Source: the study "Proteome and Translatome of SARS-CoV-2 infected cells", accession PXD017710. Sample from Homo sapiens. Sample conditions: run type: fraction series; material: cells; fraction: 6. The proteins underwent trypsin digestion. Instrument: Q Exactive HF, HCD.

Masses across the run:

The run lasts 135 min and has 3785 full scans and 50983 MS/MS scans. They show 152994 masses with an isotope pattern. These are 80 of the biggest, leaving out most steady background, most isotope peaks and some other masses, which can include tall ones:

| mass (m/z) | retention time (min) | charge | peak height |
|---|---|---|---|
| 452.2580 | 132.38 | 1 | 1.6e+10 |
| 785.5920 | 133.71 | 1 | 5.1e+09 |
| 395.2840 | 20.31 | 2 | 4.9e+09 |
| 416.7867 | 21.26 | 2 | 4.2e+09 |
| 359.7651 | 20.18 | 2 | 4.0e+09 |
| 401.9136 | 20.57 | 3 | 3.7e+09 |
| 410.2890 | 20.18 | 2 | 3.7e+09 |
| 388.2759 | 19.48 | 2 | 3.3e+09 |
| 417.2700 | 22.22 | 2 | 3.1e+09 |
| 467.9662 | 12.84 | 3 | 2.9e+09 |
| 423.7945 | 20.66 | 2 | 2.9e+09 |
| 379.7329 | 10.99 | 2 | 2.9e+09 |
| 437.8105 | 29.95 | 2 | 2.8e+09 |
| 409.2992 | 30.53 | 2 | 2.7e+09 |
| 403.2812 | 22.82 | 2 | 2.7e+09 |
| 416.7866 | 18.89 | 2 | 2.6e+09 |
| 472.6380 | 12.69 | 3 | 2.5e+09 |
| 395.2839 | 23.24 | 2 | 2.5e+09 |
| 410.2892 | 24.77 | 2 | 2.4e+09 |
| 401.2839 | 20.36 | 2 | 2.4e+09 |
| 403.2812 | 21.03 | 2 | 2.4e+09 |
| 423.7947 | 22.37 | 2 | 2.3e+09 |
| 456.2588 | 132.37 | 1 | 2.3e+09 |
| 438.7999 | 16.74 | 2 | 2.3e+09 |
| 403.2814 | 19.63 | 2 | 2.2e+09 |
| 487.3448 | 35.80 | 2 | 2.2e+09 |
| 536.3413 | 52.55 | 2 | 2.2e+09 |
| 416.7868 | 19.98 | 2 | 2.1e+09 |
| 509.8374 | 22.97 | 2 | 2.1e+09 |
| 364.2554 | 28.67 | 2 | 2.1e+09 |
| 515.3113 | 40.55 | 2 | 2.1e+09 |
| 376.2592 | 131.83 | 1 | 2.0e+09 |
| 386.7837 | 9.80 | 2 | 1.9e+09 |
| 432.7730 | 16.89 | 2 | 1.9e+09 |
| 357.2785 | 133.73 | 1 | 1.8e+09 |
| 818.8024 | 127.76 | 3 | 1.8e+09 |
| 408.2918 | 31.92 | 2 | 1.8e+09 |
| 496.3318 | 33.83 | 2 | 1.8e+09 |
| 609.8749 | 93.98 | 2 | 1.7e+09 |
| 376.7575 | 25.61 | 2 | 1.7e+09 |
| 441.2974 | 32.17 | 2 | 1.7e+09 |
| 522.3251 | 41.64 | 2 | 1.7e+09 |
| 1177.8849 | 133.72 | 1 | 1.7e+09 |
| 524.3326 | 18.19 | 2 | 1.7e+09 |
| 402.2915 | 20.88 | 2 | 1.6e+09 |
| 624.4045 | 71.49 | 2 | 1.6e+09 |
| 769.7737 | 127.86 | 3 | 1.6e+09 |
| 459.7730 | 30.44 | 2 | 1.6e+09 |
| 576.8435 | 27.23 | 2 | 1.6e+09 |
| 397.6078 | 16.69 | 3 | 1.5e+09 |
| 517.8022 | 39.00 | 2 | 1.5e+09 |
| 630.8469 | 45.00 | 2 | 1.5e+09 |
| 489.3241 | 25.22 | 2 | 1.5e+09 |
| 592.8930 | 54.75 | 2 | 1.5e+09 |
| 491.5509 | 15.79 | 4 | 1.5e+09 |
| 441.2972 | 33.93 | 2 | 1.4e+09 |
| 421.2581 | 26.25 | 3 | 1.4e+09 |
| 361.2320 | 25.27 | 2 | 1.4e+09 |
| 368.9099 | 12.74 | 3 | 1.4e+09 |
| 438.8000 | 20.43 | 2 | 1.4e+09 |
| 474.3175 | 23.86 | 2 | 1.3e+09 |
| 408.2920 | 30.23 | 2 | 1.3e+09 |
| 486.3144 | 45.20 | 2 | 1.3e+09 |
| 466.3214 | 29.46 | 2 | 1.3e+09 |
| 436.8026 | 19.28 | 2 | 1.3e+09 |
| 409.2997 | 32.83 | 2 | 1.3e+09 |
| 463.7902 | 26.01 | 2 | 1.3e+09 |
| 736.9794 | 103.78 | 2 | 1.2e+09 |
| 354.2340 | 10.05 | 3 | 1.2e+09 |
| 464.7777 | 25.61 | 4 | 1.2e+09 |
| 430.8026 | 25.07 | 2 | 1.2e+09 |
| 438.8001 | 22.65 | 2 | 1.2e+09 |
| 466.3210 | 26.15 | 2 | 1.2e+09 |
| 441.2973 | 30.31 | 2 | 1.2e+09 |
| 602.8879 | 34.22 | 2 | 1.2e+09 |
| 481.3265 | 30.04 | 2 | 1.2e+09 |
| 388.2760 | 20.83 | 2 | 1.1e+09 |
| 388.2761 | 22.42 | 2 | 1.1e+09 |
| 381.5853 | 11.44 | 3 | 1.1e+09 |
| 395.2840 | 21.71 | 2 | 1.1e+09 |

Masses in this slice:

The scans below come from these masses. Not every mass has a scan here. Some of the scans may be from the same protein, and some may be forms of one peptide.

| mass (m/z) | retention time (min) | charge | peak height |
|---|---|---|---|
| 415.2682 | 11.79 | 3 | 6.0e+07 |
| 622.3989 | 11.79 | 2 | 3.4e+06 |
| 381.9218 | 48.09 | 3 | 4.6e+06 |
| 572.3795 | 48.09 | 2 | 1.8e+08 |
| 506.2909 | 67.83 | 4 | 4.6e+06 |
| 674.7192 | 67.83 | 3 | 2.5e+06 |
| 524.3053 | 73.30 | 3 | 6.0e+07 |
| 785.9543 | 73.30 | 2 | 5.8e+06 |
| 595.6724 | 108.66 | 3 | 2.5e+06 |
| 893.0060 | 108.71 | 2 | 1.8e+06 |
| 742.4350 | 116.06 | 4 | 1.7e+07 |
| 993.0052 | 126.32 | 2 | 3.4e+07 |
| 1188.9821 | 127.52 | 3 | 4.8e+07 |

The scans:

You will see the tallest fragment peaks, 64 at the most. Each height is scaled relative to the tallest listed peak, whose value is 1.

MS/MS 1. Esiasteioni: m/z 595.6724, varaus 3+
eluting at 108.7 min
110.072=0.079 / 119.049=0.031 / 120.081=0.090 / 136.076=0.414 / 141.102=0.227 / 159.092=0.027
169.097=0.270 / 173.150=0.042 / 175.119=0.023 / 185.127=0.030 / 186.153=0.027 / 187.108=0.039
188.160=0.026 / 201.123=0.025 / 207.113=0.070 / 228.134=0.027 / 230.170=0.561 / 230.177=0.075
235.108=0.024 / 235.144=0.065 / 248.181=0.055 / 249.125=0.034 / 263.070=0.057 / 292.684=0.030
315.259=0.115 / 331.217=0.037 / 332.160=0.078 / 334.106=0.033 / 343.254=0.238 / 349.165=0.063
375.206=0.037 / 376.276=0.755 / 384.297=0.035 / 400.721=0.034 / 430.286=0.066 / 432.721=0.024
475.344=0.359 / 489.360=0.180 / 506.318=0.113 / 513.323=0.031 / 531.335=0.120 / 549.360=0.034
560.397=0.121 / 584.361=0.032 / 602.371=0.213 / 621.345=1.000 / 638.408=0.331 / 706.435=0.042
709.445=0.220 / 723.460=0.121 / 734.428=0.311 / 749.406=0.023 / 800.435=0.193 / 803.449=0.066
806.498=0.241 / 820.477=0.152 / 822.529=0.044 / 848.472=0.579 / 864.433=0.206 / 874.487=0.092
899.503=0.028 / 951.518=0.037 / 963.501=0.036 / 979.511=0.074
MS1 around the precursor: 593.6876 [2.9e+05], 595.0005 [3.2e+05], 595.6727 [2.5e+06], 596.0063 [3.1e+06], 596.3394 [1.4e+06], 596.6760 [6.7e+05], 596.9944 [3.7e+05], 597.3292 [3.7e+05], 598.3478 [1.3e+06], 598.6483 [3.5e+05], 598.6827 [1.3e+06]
Interpreted peaks: y1 +K(tmt) at 376.276, y2 +V at 475.344, y3 +Y at 638.408, y4 +A at 709.445, y5 +P at 806.498, b1 +(tmt)-L at 343.254, b2 +Y at 506.318, b3 +D at 621.345, b4 +L at 734.428, b5 +N at 848.472, b6 +M at 979.511, a1 at 315.259, a4 at 706.435, a5 at 820.477, a6 at 951.518, int. PA-CO at 141.102, int. PA at 169.097, int. AY-CO at 207.113, int. LN at 228.134, int. AY at 235.108, int. PAY at 332.160, Y immonium at 136.076, cleaved tag at 230.170
Assignment: (tmt)-LYDLNMPAYVK(tmt), probability 99%

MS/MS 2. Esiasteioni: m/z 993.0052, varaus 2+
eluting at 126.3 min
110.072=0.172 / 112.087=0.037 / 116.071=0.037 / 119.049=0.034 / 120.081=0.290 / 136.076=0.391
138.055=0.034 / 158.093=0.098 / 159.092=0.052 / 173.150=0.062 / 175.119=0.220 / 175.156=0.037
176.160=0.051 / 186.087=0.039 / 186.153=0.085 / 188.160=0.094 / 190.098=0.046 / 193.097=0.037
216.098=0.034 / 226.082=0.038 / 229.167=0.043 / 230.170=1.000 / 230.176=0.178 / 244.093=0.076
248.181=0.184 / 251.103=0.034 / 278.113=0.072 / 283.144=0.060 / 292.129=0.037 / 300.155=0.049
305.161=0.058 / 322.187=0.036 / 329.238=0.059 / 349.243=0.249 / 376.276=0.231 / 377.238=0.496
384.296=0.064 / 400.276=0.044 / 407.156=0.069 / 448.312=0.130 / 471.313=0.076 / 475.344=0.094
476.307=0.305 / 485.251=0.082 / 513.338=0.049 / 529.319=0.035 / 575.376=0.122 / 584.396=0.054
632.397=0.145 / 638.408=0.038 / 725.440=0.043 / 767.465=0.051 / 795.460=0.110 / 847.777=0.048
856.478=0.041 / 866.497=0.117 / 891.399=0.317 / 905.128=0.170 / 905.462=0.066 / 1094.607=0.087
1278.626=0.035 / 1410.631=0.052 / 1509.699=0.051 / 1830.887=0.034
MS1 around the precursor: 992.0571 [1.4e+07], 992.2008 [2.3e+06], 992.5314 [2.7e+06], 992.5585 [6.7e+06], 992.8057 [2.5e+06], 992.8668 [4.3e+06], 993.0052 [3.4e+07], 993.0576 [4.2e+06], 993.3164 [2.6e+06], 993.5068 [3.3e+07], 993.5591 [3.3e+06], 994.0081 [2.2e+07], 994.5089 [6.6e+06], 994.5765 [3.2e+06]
Interpreted peaks: y1 +R at 175.119, y2 +F at 322.187, y3 +Y at 485.251, y6 +YNE at 891.399, y11 at 1410.631, y12 +V at 1509.699, b1 +(tmt)-F at 377.238, b2 +V at 476.307, b3 +V at 575.376, b4 +G at 632.397, b5 +Y at 795.460, b6 +A at 866.497, b8 +LD at 1094.607, y1-NH3 at 158.093, y2-NH3 at 305.161, a1 at 349.243, a2 at 448.312, a5 at 767.465, int. NE-CO at 216.098, int. NE-H2O at 226.082, int. NE at 244.093, int. YN at 278.113, int. GYA at 292.129, int. ALD at 300.155, int. YNE at 407.156, R-NH3 immonium at 112.087, F immonium at 120.081, Y immonium at 136.076, cleaved tag at 230.170
Assignment: (tmt)-FVVGYALDYNEYFR, probability 99%

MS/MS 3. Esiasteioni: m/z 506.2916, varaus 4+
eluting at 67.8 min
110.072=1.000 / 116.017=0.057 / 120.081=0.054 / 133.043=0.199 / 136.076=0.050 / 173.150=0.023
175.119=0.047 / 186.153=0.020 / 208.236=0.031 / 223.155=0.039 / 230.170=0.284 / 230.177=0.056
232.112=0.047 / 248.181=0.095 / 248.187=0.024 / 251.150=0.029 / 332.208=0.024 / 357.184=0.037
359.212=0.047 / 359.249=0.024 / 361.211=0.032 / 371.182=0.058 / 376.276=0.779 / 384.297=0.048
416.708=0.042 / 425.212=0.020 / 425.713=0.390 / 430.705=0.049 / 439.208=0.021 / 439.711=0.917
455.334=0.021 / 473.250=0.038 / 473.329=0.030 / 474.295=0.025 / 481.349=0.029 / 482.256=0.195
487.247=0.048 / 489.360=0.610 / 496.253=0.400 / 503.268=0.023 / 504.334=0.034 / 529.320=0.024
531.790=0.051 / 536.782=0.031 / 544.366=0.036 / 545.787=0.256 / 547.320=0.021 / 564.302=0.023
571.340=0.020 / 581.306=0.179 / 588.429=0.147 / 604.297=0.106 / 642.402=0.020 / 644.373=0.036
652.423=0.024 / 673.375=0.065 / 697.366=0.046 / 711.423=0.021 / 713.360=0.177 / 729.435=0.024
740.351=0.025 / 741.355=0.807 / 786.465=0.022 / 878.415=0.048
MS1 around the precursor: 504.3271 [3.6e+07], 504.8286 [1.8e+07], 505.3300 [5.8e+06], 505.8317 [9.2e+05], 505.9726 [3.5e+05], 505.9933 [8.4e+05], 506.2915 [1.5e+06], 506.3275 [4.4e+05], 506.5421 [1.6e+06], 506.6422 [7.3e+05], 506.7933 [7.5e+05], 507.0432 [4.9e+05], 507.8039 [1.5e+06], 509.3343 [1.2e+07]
Interpreted peaks: y1 +K(tmt) at 376.276, y2 +L at 489.360, y3 +V at 588.429, b1 +(tmt)-E at 359.212, b4 +MGG at 604.297, b5 +H at 741.355, b5²⁺ at 371.182, b6 +H at 878.415, b6²⁺ at 439.711, b7²⁺ +I at 496.253, b8²⁺ +V at 545.787, b9²⁺ +A at 581.306, y1-NH3 at 359.249, b6-H2O²⁺ at 430.705, b7-H2O²⁺ at 487.247, b8-H2O²⁺ at 536.782, a5 at 713.360, int. HI-CO at 223.155, int. HI at 251.150, H immonium at 110.072, C(cam) immonium at 133.043, cleaved tag at 230.170
Assignment: (tmt)-EMGGHHIVALC(cam)VLK(tmt), probability 99%

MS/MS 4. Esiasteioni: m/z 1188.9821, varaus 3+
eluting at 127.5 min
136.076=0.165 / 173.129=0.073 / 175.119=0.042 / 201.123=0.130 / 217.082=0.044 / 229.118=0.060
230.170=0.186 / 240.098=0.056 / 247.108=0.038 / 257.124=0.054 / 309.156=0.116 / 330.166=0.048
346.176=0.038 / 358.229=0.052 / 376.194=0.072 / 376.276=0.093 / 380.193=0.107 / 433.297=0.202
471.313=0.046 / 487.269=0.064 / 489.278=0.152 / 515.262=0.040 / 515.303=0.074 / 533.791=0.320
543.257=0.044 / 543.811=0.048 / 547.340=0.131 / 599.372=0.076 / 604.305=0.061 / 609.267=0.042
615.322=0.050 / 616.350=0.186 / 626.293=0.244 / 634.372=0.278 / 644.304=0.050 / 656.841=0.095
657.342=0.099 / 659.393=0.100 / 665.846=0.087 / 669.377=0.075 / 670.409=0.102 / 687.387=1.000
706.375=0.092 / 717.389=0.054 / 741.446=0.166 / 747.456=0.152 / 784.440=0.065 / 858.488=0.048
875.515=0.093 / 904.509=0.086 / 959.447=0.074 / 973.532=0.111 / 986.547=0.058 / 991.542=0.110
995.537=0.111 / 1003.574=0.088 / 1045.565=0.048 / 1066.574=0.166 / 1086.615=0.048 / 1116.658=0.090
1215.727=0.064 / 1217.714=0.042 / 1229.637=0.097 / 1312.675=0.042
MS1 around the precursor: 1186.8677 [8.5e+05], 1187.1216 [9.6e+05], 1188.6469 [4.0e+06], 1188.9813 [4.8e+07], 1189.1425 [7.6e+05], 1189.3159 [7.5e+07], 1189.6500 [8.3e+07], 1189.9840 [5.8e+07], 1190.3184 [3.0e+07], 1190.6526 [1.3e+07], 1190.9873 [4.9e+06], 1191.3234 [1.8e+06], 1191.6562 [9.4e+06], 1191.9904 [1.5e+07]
Interpreted peaks: y1 +K(tmt) at 376.276, y2 +G at 433.297, y3 +N at 547.340, y4 +S at 634.372, y5 +L at 747.456, y6 +Q at 875.515, y7 +Q at 1003.574, y8 +I at 1116.658, y9 +V at 1215.727, b3 +(tmt)-VGE at 515.303, b4 +T at 616.350, b5 +A at 687.387, b6 +P at 784.440, b8 +PN at 995.537, b9 +A at 1066.574, b10 +Y at 1229.637, y6-NH3 at 858.488, y7-NH3 at 986.547, b5-H2O at 669.377, b11-H2O at 1312.675, a5 at 659.393, int. TV-CO at 173.129, int. TV at 201.123, int. TD at 217.082, int. DL at 229.118, int. QQ at 257.124, int. PPN at 309.156, int. TDL at 330.166, int. APPN at 380.193, int. PPNAY at 543.257, int. PPNAYT at 644.304, Y immonium at 136.076, cleaved tag at 230.170
Assignment: (tmt)-VGETAPPNAYTVTDLVEYSIVIQQLSNGK(tmt), probability 99%

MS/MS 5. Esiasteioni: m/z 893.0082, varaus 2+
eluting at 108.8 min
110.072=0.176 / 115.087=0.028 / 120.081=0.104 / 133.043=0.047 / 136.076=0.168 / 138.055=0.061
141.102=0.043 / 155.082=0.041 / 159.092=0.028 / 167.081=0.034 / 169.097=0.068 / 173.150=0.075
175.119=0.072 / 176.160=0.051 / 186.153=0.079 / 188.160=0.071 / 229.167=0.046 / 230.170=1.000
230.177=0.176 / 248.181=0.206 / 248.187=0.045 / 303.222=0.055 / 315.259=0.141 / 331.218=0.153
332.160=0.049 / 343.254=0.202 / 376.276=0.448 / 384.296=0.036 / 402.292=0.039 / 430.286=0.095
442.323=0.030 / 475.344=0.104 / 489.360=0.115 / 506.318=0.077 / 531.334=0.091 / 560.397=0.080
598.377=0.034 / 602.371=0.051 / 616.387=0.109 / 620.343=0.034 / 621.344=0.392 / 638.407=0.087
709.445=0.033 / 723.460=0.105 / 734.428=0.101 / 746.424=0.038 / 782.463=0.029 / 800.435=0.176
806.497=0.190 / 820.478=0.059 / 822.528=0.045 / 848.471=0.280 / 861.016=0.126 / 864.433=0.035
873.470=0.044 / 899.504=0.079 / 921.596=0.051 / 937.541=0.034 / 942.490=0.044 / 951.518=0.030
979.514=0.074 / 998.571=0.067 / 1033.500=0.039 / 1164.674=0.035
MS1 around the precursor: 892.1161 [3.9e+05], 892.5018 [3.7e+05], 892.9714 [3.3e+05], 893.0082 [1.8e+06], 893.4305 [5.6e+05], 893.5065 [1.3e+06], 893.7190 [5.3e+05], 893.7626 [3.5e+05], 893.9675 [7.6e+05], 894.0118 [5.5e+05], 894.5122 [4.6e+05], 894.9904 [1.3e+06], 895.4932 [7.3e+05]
The same neutral mass as scan 1, in a different charge state and at about the same time. Recurring here: scan 1's b4, b5, b6, y1, y2, y3, y4 and y5.
Interpreted peaks: y1 +K(tmt) at 376.276, y2 +V at 475.344, y3 +Y at 638.407, y4 +A at 709.445, y5 +P at 806.497, y6 +M at 937.541, y8 +LN at 1164.674, b1 +(tmt)-L at 343.254, b2 +Y at 506.318, b3 +D at 621.344, b4 +L at 734.428, b5 +N at 848.471, b6 +M at 979.514, a1 at 315.259, a5 at 820.478, a6 at 951.518, int. PAY at 332.160, Y immonium at 136.076, cleaved tag at 230.170
Assignment: (tmt)-LYDLNMPAYVK(tmt), probability 99%

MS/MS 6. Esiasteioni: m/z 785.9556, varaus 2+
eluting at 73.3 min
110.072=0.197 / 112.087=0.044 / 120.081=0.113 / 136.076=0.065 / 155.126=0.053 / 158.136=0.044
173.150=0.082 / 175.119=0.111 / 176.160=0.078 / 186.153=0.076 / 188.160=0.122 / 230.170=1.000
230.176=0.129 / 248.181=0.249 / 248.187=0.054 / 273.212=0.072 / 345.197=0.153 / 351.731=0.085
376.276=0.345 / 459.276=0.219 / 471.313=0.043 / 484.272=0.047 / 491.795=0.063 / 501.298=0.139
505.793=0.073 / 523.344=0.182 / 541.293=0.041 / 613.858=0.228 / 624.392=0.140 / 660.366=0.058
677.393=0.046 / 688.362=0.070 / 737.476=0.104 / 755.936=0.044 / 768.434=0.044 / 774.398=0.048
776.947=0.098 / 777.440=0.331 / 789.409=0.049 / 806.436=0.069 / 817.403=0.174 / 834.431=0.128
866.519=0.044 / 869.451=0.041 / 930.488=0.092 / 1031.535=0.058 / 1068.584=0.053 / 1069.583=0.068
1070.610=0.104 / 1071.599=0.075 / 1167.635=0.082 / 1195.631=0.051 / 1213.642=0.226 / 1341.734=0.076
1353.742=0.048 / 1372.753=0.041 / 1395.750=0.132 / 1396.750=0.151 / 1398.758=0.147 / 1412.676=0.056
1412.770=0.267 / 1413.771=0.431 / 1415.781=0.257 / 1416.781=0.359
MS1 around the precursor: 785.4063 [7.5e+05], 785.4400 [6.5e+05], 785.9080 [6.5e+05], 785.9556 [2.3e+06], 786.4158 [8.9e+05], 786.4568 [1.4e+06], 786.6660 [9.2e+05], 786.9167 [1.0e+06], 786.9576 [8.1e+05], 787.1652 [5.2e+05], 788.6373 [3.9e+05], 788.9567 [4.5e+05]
Interpreted peaks: y1 +K(tmt) at 376.276, y2 +F at 523.344, y3 +T at 624.392, y4 +L at 737.476, y5 +E at 866.519, y7 +GF at 1070.610, y8²⁺ +R at 613.858, b1 +(tmt)-D at 345.197, b2 +R at 501.298, b5 +GFE at 834.431, b8 +LTF at 1195.631, b2-NH3 at 484.272, b3-NH3 at 541.293, b4-NH3 at 688.362, b5-NH3 at 817.403, b6-NH3 at 930.488, b7-NH3 at 1031.535, a5 at 806.436, a8 at 1167.635, parent-H2O²⁺ at 776.947, parent-NH3²⁺ at 777.440, R-NH3 immonium at 112.087, F immonium at 120.081, cleaved tag at 230.170
Assignment: (tmt)-DRGFELTFK(tmt), probability 99%

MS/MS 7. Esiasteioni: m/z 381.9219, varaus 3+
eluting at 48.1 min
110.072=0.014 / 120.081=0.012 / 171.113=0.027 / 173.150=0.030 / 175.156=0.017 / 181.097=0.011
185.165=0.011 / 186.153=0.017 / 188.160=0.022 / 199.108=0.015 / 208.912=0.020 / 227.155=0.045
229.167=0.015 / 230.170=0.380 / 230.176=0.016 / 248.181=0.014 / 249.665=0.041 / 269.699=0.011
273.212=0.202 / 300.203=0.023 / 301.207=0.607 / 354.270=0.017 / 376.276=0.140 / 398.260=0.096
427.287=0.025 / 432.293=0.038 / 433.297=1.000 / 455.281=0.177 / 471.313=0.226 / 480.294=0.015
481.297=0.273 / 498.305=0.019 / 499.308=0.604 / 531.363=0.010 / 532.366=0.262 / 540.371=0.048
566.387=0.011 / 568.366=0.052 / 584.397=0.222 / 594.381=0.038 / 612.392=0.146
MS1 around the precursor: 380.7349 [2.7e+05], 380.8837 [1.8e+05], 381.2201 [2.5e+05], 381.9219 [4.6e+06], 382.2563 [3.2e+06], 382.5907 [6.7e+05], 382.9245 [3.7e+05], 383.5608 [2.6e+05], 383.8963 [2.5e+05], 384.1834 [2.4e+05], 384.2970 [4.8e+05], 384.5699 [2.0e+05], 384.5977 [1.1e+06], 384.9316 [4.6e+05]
Interpreted peaks: y1 +K(tmt) at 376.276, y2 +G at 433.297, y3 +V at 532.366, b1 +(tmt)-A at 301.207, b2 +P at 398.260, b3 +T at 499.308, b4 +I at 612.392, b3-H2O at 481.297, b4-H2O at 594.381, a1 at 273.212, a3 at 471.313, a4 at 584.397, int. PT-CO at 171.113, int. PT-H2O at 181.097, int. PT at 199.108, cleaved tag at 230.170
Assignment: (tmt)-APTIVGK(tmt), probability 99%

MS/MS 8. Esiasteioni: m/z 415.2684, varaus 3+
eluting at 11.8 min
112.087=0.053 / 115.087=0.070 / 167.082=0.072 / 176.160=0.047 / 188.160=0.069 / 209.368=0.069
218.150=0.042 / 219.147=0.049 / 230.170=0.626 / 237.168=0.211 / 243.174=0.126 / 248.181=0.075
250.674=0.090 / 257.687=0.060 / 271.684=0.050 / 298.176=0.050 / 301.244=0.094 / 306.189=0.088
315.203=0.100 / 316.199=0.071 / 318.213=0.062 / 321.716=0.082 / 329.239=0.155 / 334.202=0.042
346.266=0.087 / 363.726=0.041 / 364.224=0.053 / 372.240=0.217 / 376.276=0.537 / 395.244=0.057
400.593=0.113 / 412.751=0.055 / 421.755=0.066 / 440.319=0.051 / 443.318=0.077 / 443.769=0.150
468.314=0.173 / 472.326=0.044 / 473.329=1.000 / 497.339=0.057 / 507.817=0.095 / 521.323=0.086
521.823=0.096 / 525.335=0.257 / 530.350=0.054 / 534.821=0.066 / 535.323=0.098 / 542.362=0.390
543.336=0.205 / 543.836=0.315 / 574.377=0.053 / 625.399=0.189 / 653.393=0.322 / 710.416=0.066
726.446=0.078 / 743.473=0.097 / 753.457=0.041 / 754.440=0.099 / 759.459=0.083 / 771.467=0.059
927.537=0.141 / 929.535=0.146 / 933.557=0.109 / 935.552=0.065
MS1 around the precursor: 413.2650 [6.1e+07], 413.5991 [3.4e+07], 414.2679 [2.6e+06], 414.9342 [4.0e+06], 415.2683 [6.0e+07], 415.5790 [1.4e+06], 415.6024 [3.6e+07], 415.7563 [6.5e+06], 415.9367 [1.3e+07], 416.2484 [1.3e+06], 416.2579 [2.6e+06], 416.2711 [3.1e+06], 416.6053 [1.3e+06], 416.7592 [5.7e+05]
Interpreted peaks: y1 +K(tmt) at 376.276, y2 +P at 473.329, y2²⁺ at 237.168, y3 +T at 574.377, y5 +GQ at 759.459, b1 +(tmt)-V at 329.239, b2²⁺ +R at 243.174, b3 +G at 542.362, b3²⁺ at 271.684, b5 +QT at 771.467, b2-NH3 at 468.314, b3-NH3 at 525.335, b4-NH3 at 653.393, b5-H2O at 753.457, b5-NH3 at 754.440, a1 at 301.244, a5 at 743.473, R-NH3 immonium at 112.087, cleaved tag at 230.170
Assignment: (tmt)-VRGQTPK(tmt), probability 99%

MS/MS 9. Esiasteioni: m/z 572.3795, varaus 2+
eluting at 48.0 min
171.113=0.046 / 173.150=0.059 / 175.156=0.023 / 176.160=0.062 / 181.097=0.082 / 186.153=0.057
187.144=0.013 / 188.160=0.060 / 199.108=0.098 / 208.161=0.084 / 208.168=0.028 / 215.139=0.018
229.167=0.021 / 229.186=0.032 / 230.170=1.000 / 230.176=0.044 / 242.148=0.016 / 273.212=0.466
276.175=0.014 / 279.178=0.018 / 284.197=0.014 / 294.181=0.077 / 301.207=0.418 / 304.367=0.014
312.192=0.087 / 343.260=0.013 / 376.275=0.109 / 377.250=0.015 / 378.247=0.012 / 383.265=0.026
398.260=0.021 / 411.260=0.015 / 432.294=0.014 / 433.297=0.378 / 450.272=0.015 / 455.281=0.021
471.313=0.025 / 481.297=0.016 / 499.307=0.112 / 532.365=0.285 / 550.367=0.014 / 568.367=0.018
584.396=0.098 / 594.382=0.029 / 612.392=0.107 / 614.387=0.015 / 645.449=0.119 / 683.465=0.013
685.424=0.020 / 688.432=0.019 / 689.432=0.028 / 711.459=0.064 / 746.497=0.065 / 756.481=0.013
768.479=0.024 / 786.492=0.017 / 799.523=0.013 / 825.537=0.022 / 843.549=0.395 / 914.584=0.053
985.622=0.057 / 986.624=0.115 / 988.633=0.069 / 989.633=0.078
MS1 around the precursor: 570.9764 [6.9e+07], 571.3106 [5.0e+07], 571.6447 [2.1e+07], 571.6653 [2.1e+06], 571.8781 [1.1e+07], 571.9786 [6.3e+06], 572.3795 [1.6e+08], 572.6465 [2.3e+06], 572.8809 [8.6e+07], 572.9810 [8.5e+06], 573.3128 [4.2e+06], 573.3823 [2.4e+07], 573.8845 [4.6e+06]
The same neutral mass as scan 7, in a different charge state and at about the same time. Shared peaks include scan 7's b1, b2, b3, b4, y1, y2 and y3.
Interpreted peaks: y1 +K(tmt) at 376.275, y2 +G at 433.297, y3 +V at 532.365, y4 +I at 645.449, y5 +T at 746.497, y6 +P at 843.549, b1 +(tmt)-A at 301.207, b2 +P at 398.260, b3 +T at 499.307, b4 +I at 612.392, b5 +V at 711.459, b6 +G at 768.479, y6-H2O at 825.537, b3-H2O at 481.297, b4-H2O at 594.382, a1 at 273.212, a3 at 471.313, a4 at 584.396, a5 at 683.465, int. PT-CO at 171.113, int. PT-H2O at 181.097, int. TI-CO at 187.144, int. PT at 199.108, int. TI at 215.139, int. PTI-H2O at 294.181, int. PTI at 312.192, int. PTIV at 411.260, cleaved tag at 230.170
Assignment: (tmt)-APTIVGK(tmt), probability 99%

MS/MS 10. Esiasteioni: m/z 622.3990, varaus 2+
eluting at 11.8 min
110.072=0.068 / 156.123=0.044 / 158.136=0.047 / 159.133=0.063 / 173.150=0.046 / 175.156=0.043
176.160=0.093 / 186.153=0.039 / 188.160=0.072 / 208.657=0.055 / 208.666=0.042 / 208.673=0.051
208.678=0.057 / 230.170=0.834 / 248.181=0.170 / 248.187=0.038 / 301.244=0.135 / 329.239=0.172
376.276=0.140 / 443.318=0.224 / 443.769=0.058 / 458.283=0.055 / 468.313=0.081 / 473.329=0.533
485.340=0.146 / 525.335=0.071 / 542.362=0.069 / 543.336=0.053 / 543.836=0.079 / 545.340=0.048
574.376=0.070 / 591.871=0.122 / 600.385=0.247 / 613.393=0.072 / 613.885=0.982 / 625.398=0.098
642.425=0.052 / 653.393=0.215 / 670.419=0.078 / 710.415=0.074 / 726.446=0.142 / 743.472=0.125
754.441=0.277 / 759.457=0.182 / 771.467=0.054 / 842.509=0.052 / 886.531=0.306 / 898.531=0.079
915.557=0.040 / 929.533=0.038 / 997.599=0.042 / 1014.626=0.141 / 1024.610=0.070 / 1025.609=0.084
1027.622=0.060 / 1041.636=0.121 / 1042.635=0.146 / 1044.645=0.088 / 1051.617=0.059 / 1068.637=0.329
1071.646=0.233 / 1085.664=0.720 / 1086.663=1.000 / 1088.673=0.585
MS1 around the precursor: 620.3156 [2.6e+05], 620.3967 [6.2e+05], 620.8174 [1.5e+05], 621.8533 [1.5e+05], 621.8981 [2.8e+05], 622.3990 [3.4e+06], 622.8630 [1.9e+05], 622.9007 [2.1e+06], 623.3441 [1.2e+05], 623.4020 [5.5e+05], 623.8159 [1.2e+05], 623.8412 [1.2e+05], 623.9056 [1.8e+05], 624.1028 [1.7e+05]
Same neutral mass as scan 8, in a different charge state and at about the same time. Shared peaks include scan 8's b1, b3, b5, y1, y2, y3 and y5.
Interpreted peaks: y1 +K(tmt) at 376.276, y2 +P at 473.329, y3 +T at 574.376, y5 +GQ at 759.457, y6 +R at 915.557, y6²⁺ at 458.283, b1 +(tmt)-V at 329.239, b2 +R at 485.340, b3 +G at 542.362, b4 +Q at 670.419, b5 +T at 771.467, y6-NH3 at 898.531, b2-NH3 at 468.313, b3-NH3 at 525.335, b4-NH3 at 653.393, b5-NH3 at 754.441, a1 at 301.244, a4 at 642.425, a5 at 743.472, parent-H2O²⁺ at 613.393, parent-NH3²⁺ at 613.885, cleaved tag at 230.170
Assignment: (tmt)-VRGQTPK(tmt), probability 99%

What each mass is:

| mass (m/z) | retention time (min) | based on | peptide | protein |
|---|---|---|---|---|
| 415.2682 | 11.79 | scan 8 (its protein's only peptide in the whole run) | (tmt)-VRGQTPK(tmt) | FAU (rests on one peptide) |
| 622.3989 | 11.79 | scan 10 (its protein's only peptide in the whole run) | (tmt)-VRGQTPK(tmt) | FAU (rests on one peptide) |
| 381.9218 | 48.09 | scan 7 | (tmt)-APTIVGK(tmt) | DDOST |
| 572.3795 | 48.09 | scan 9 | (tmt)-APTIVGK(tmt) | DDOST |
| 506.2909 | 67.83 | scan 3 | (tmt)-EMGGHHIVALC(cam)VLK(tmt) | HPRT1 |
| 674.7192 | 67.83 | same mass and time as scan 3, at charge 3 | (tmt)-EMGGHHIVALC(cam)VLK(tmt) | HPRT1 |
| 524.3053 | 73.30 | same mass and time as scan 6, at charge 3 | (tmt)-DRGFELTFK(tmt) | DDOST |
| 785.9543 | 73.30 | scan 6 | (tmt)-DRGFELTFK(tmt) | DDOST |
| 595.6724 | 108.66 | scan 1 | (tmt)-LYDLNMPAYVK(tmt) | NCK1 |
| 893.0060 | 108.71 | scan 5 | (tmt)-LYDLNMPAYVK(tmt) | NCK1 |
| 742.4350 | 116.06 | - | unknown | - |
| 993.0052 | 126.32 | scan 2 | (tmt)-FVVGYALDYNEYFR | HPRT1 (or a close relative) |
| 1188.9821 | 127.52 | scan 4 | (tmt)-VGETAPPNAYTVTDLVEYSIVIQQLSNGK(tmt) | DDOST |

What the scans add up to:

- Scans 2 and 3: 2 peptides of Hypoxanthine-guanine phosphoribosyltransferase (HPRT1, P00492). These scans cover residues 56-69 and 187-200 of its 218 residues. 1 of the peptides could also come from a close relative.
- Scans 4, 6, 7 and 9: 3 peptides of Dolichyl-diphosphooligosaccharide--protein glycosyltransferase 48 kDa subunit (DDOST, P39656). These scans cover residues 69-77, 183-189 and 316-344 of its 456 residues.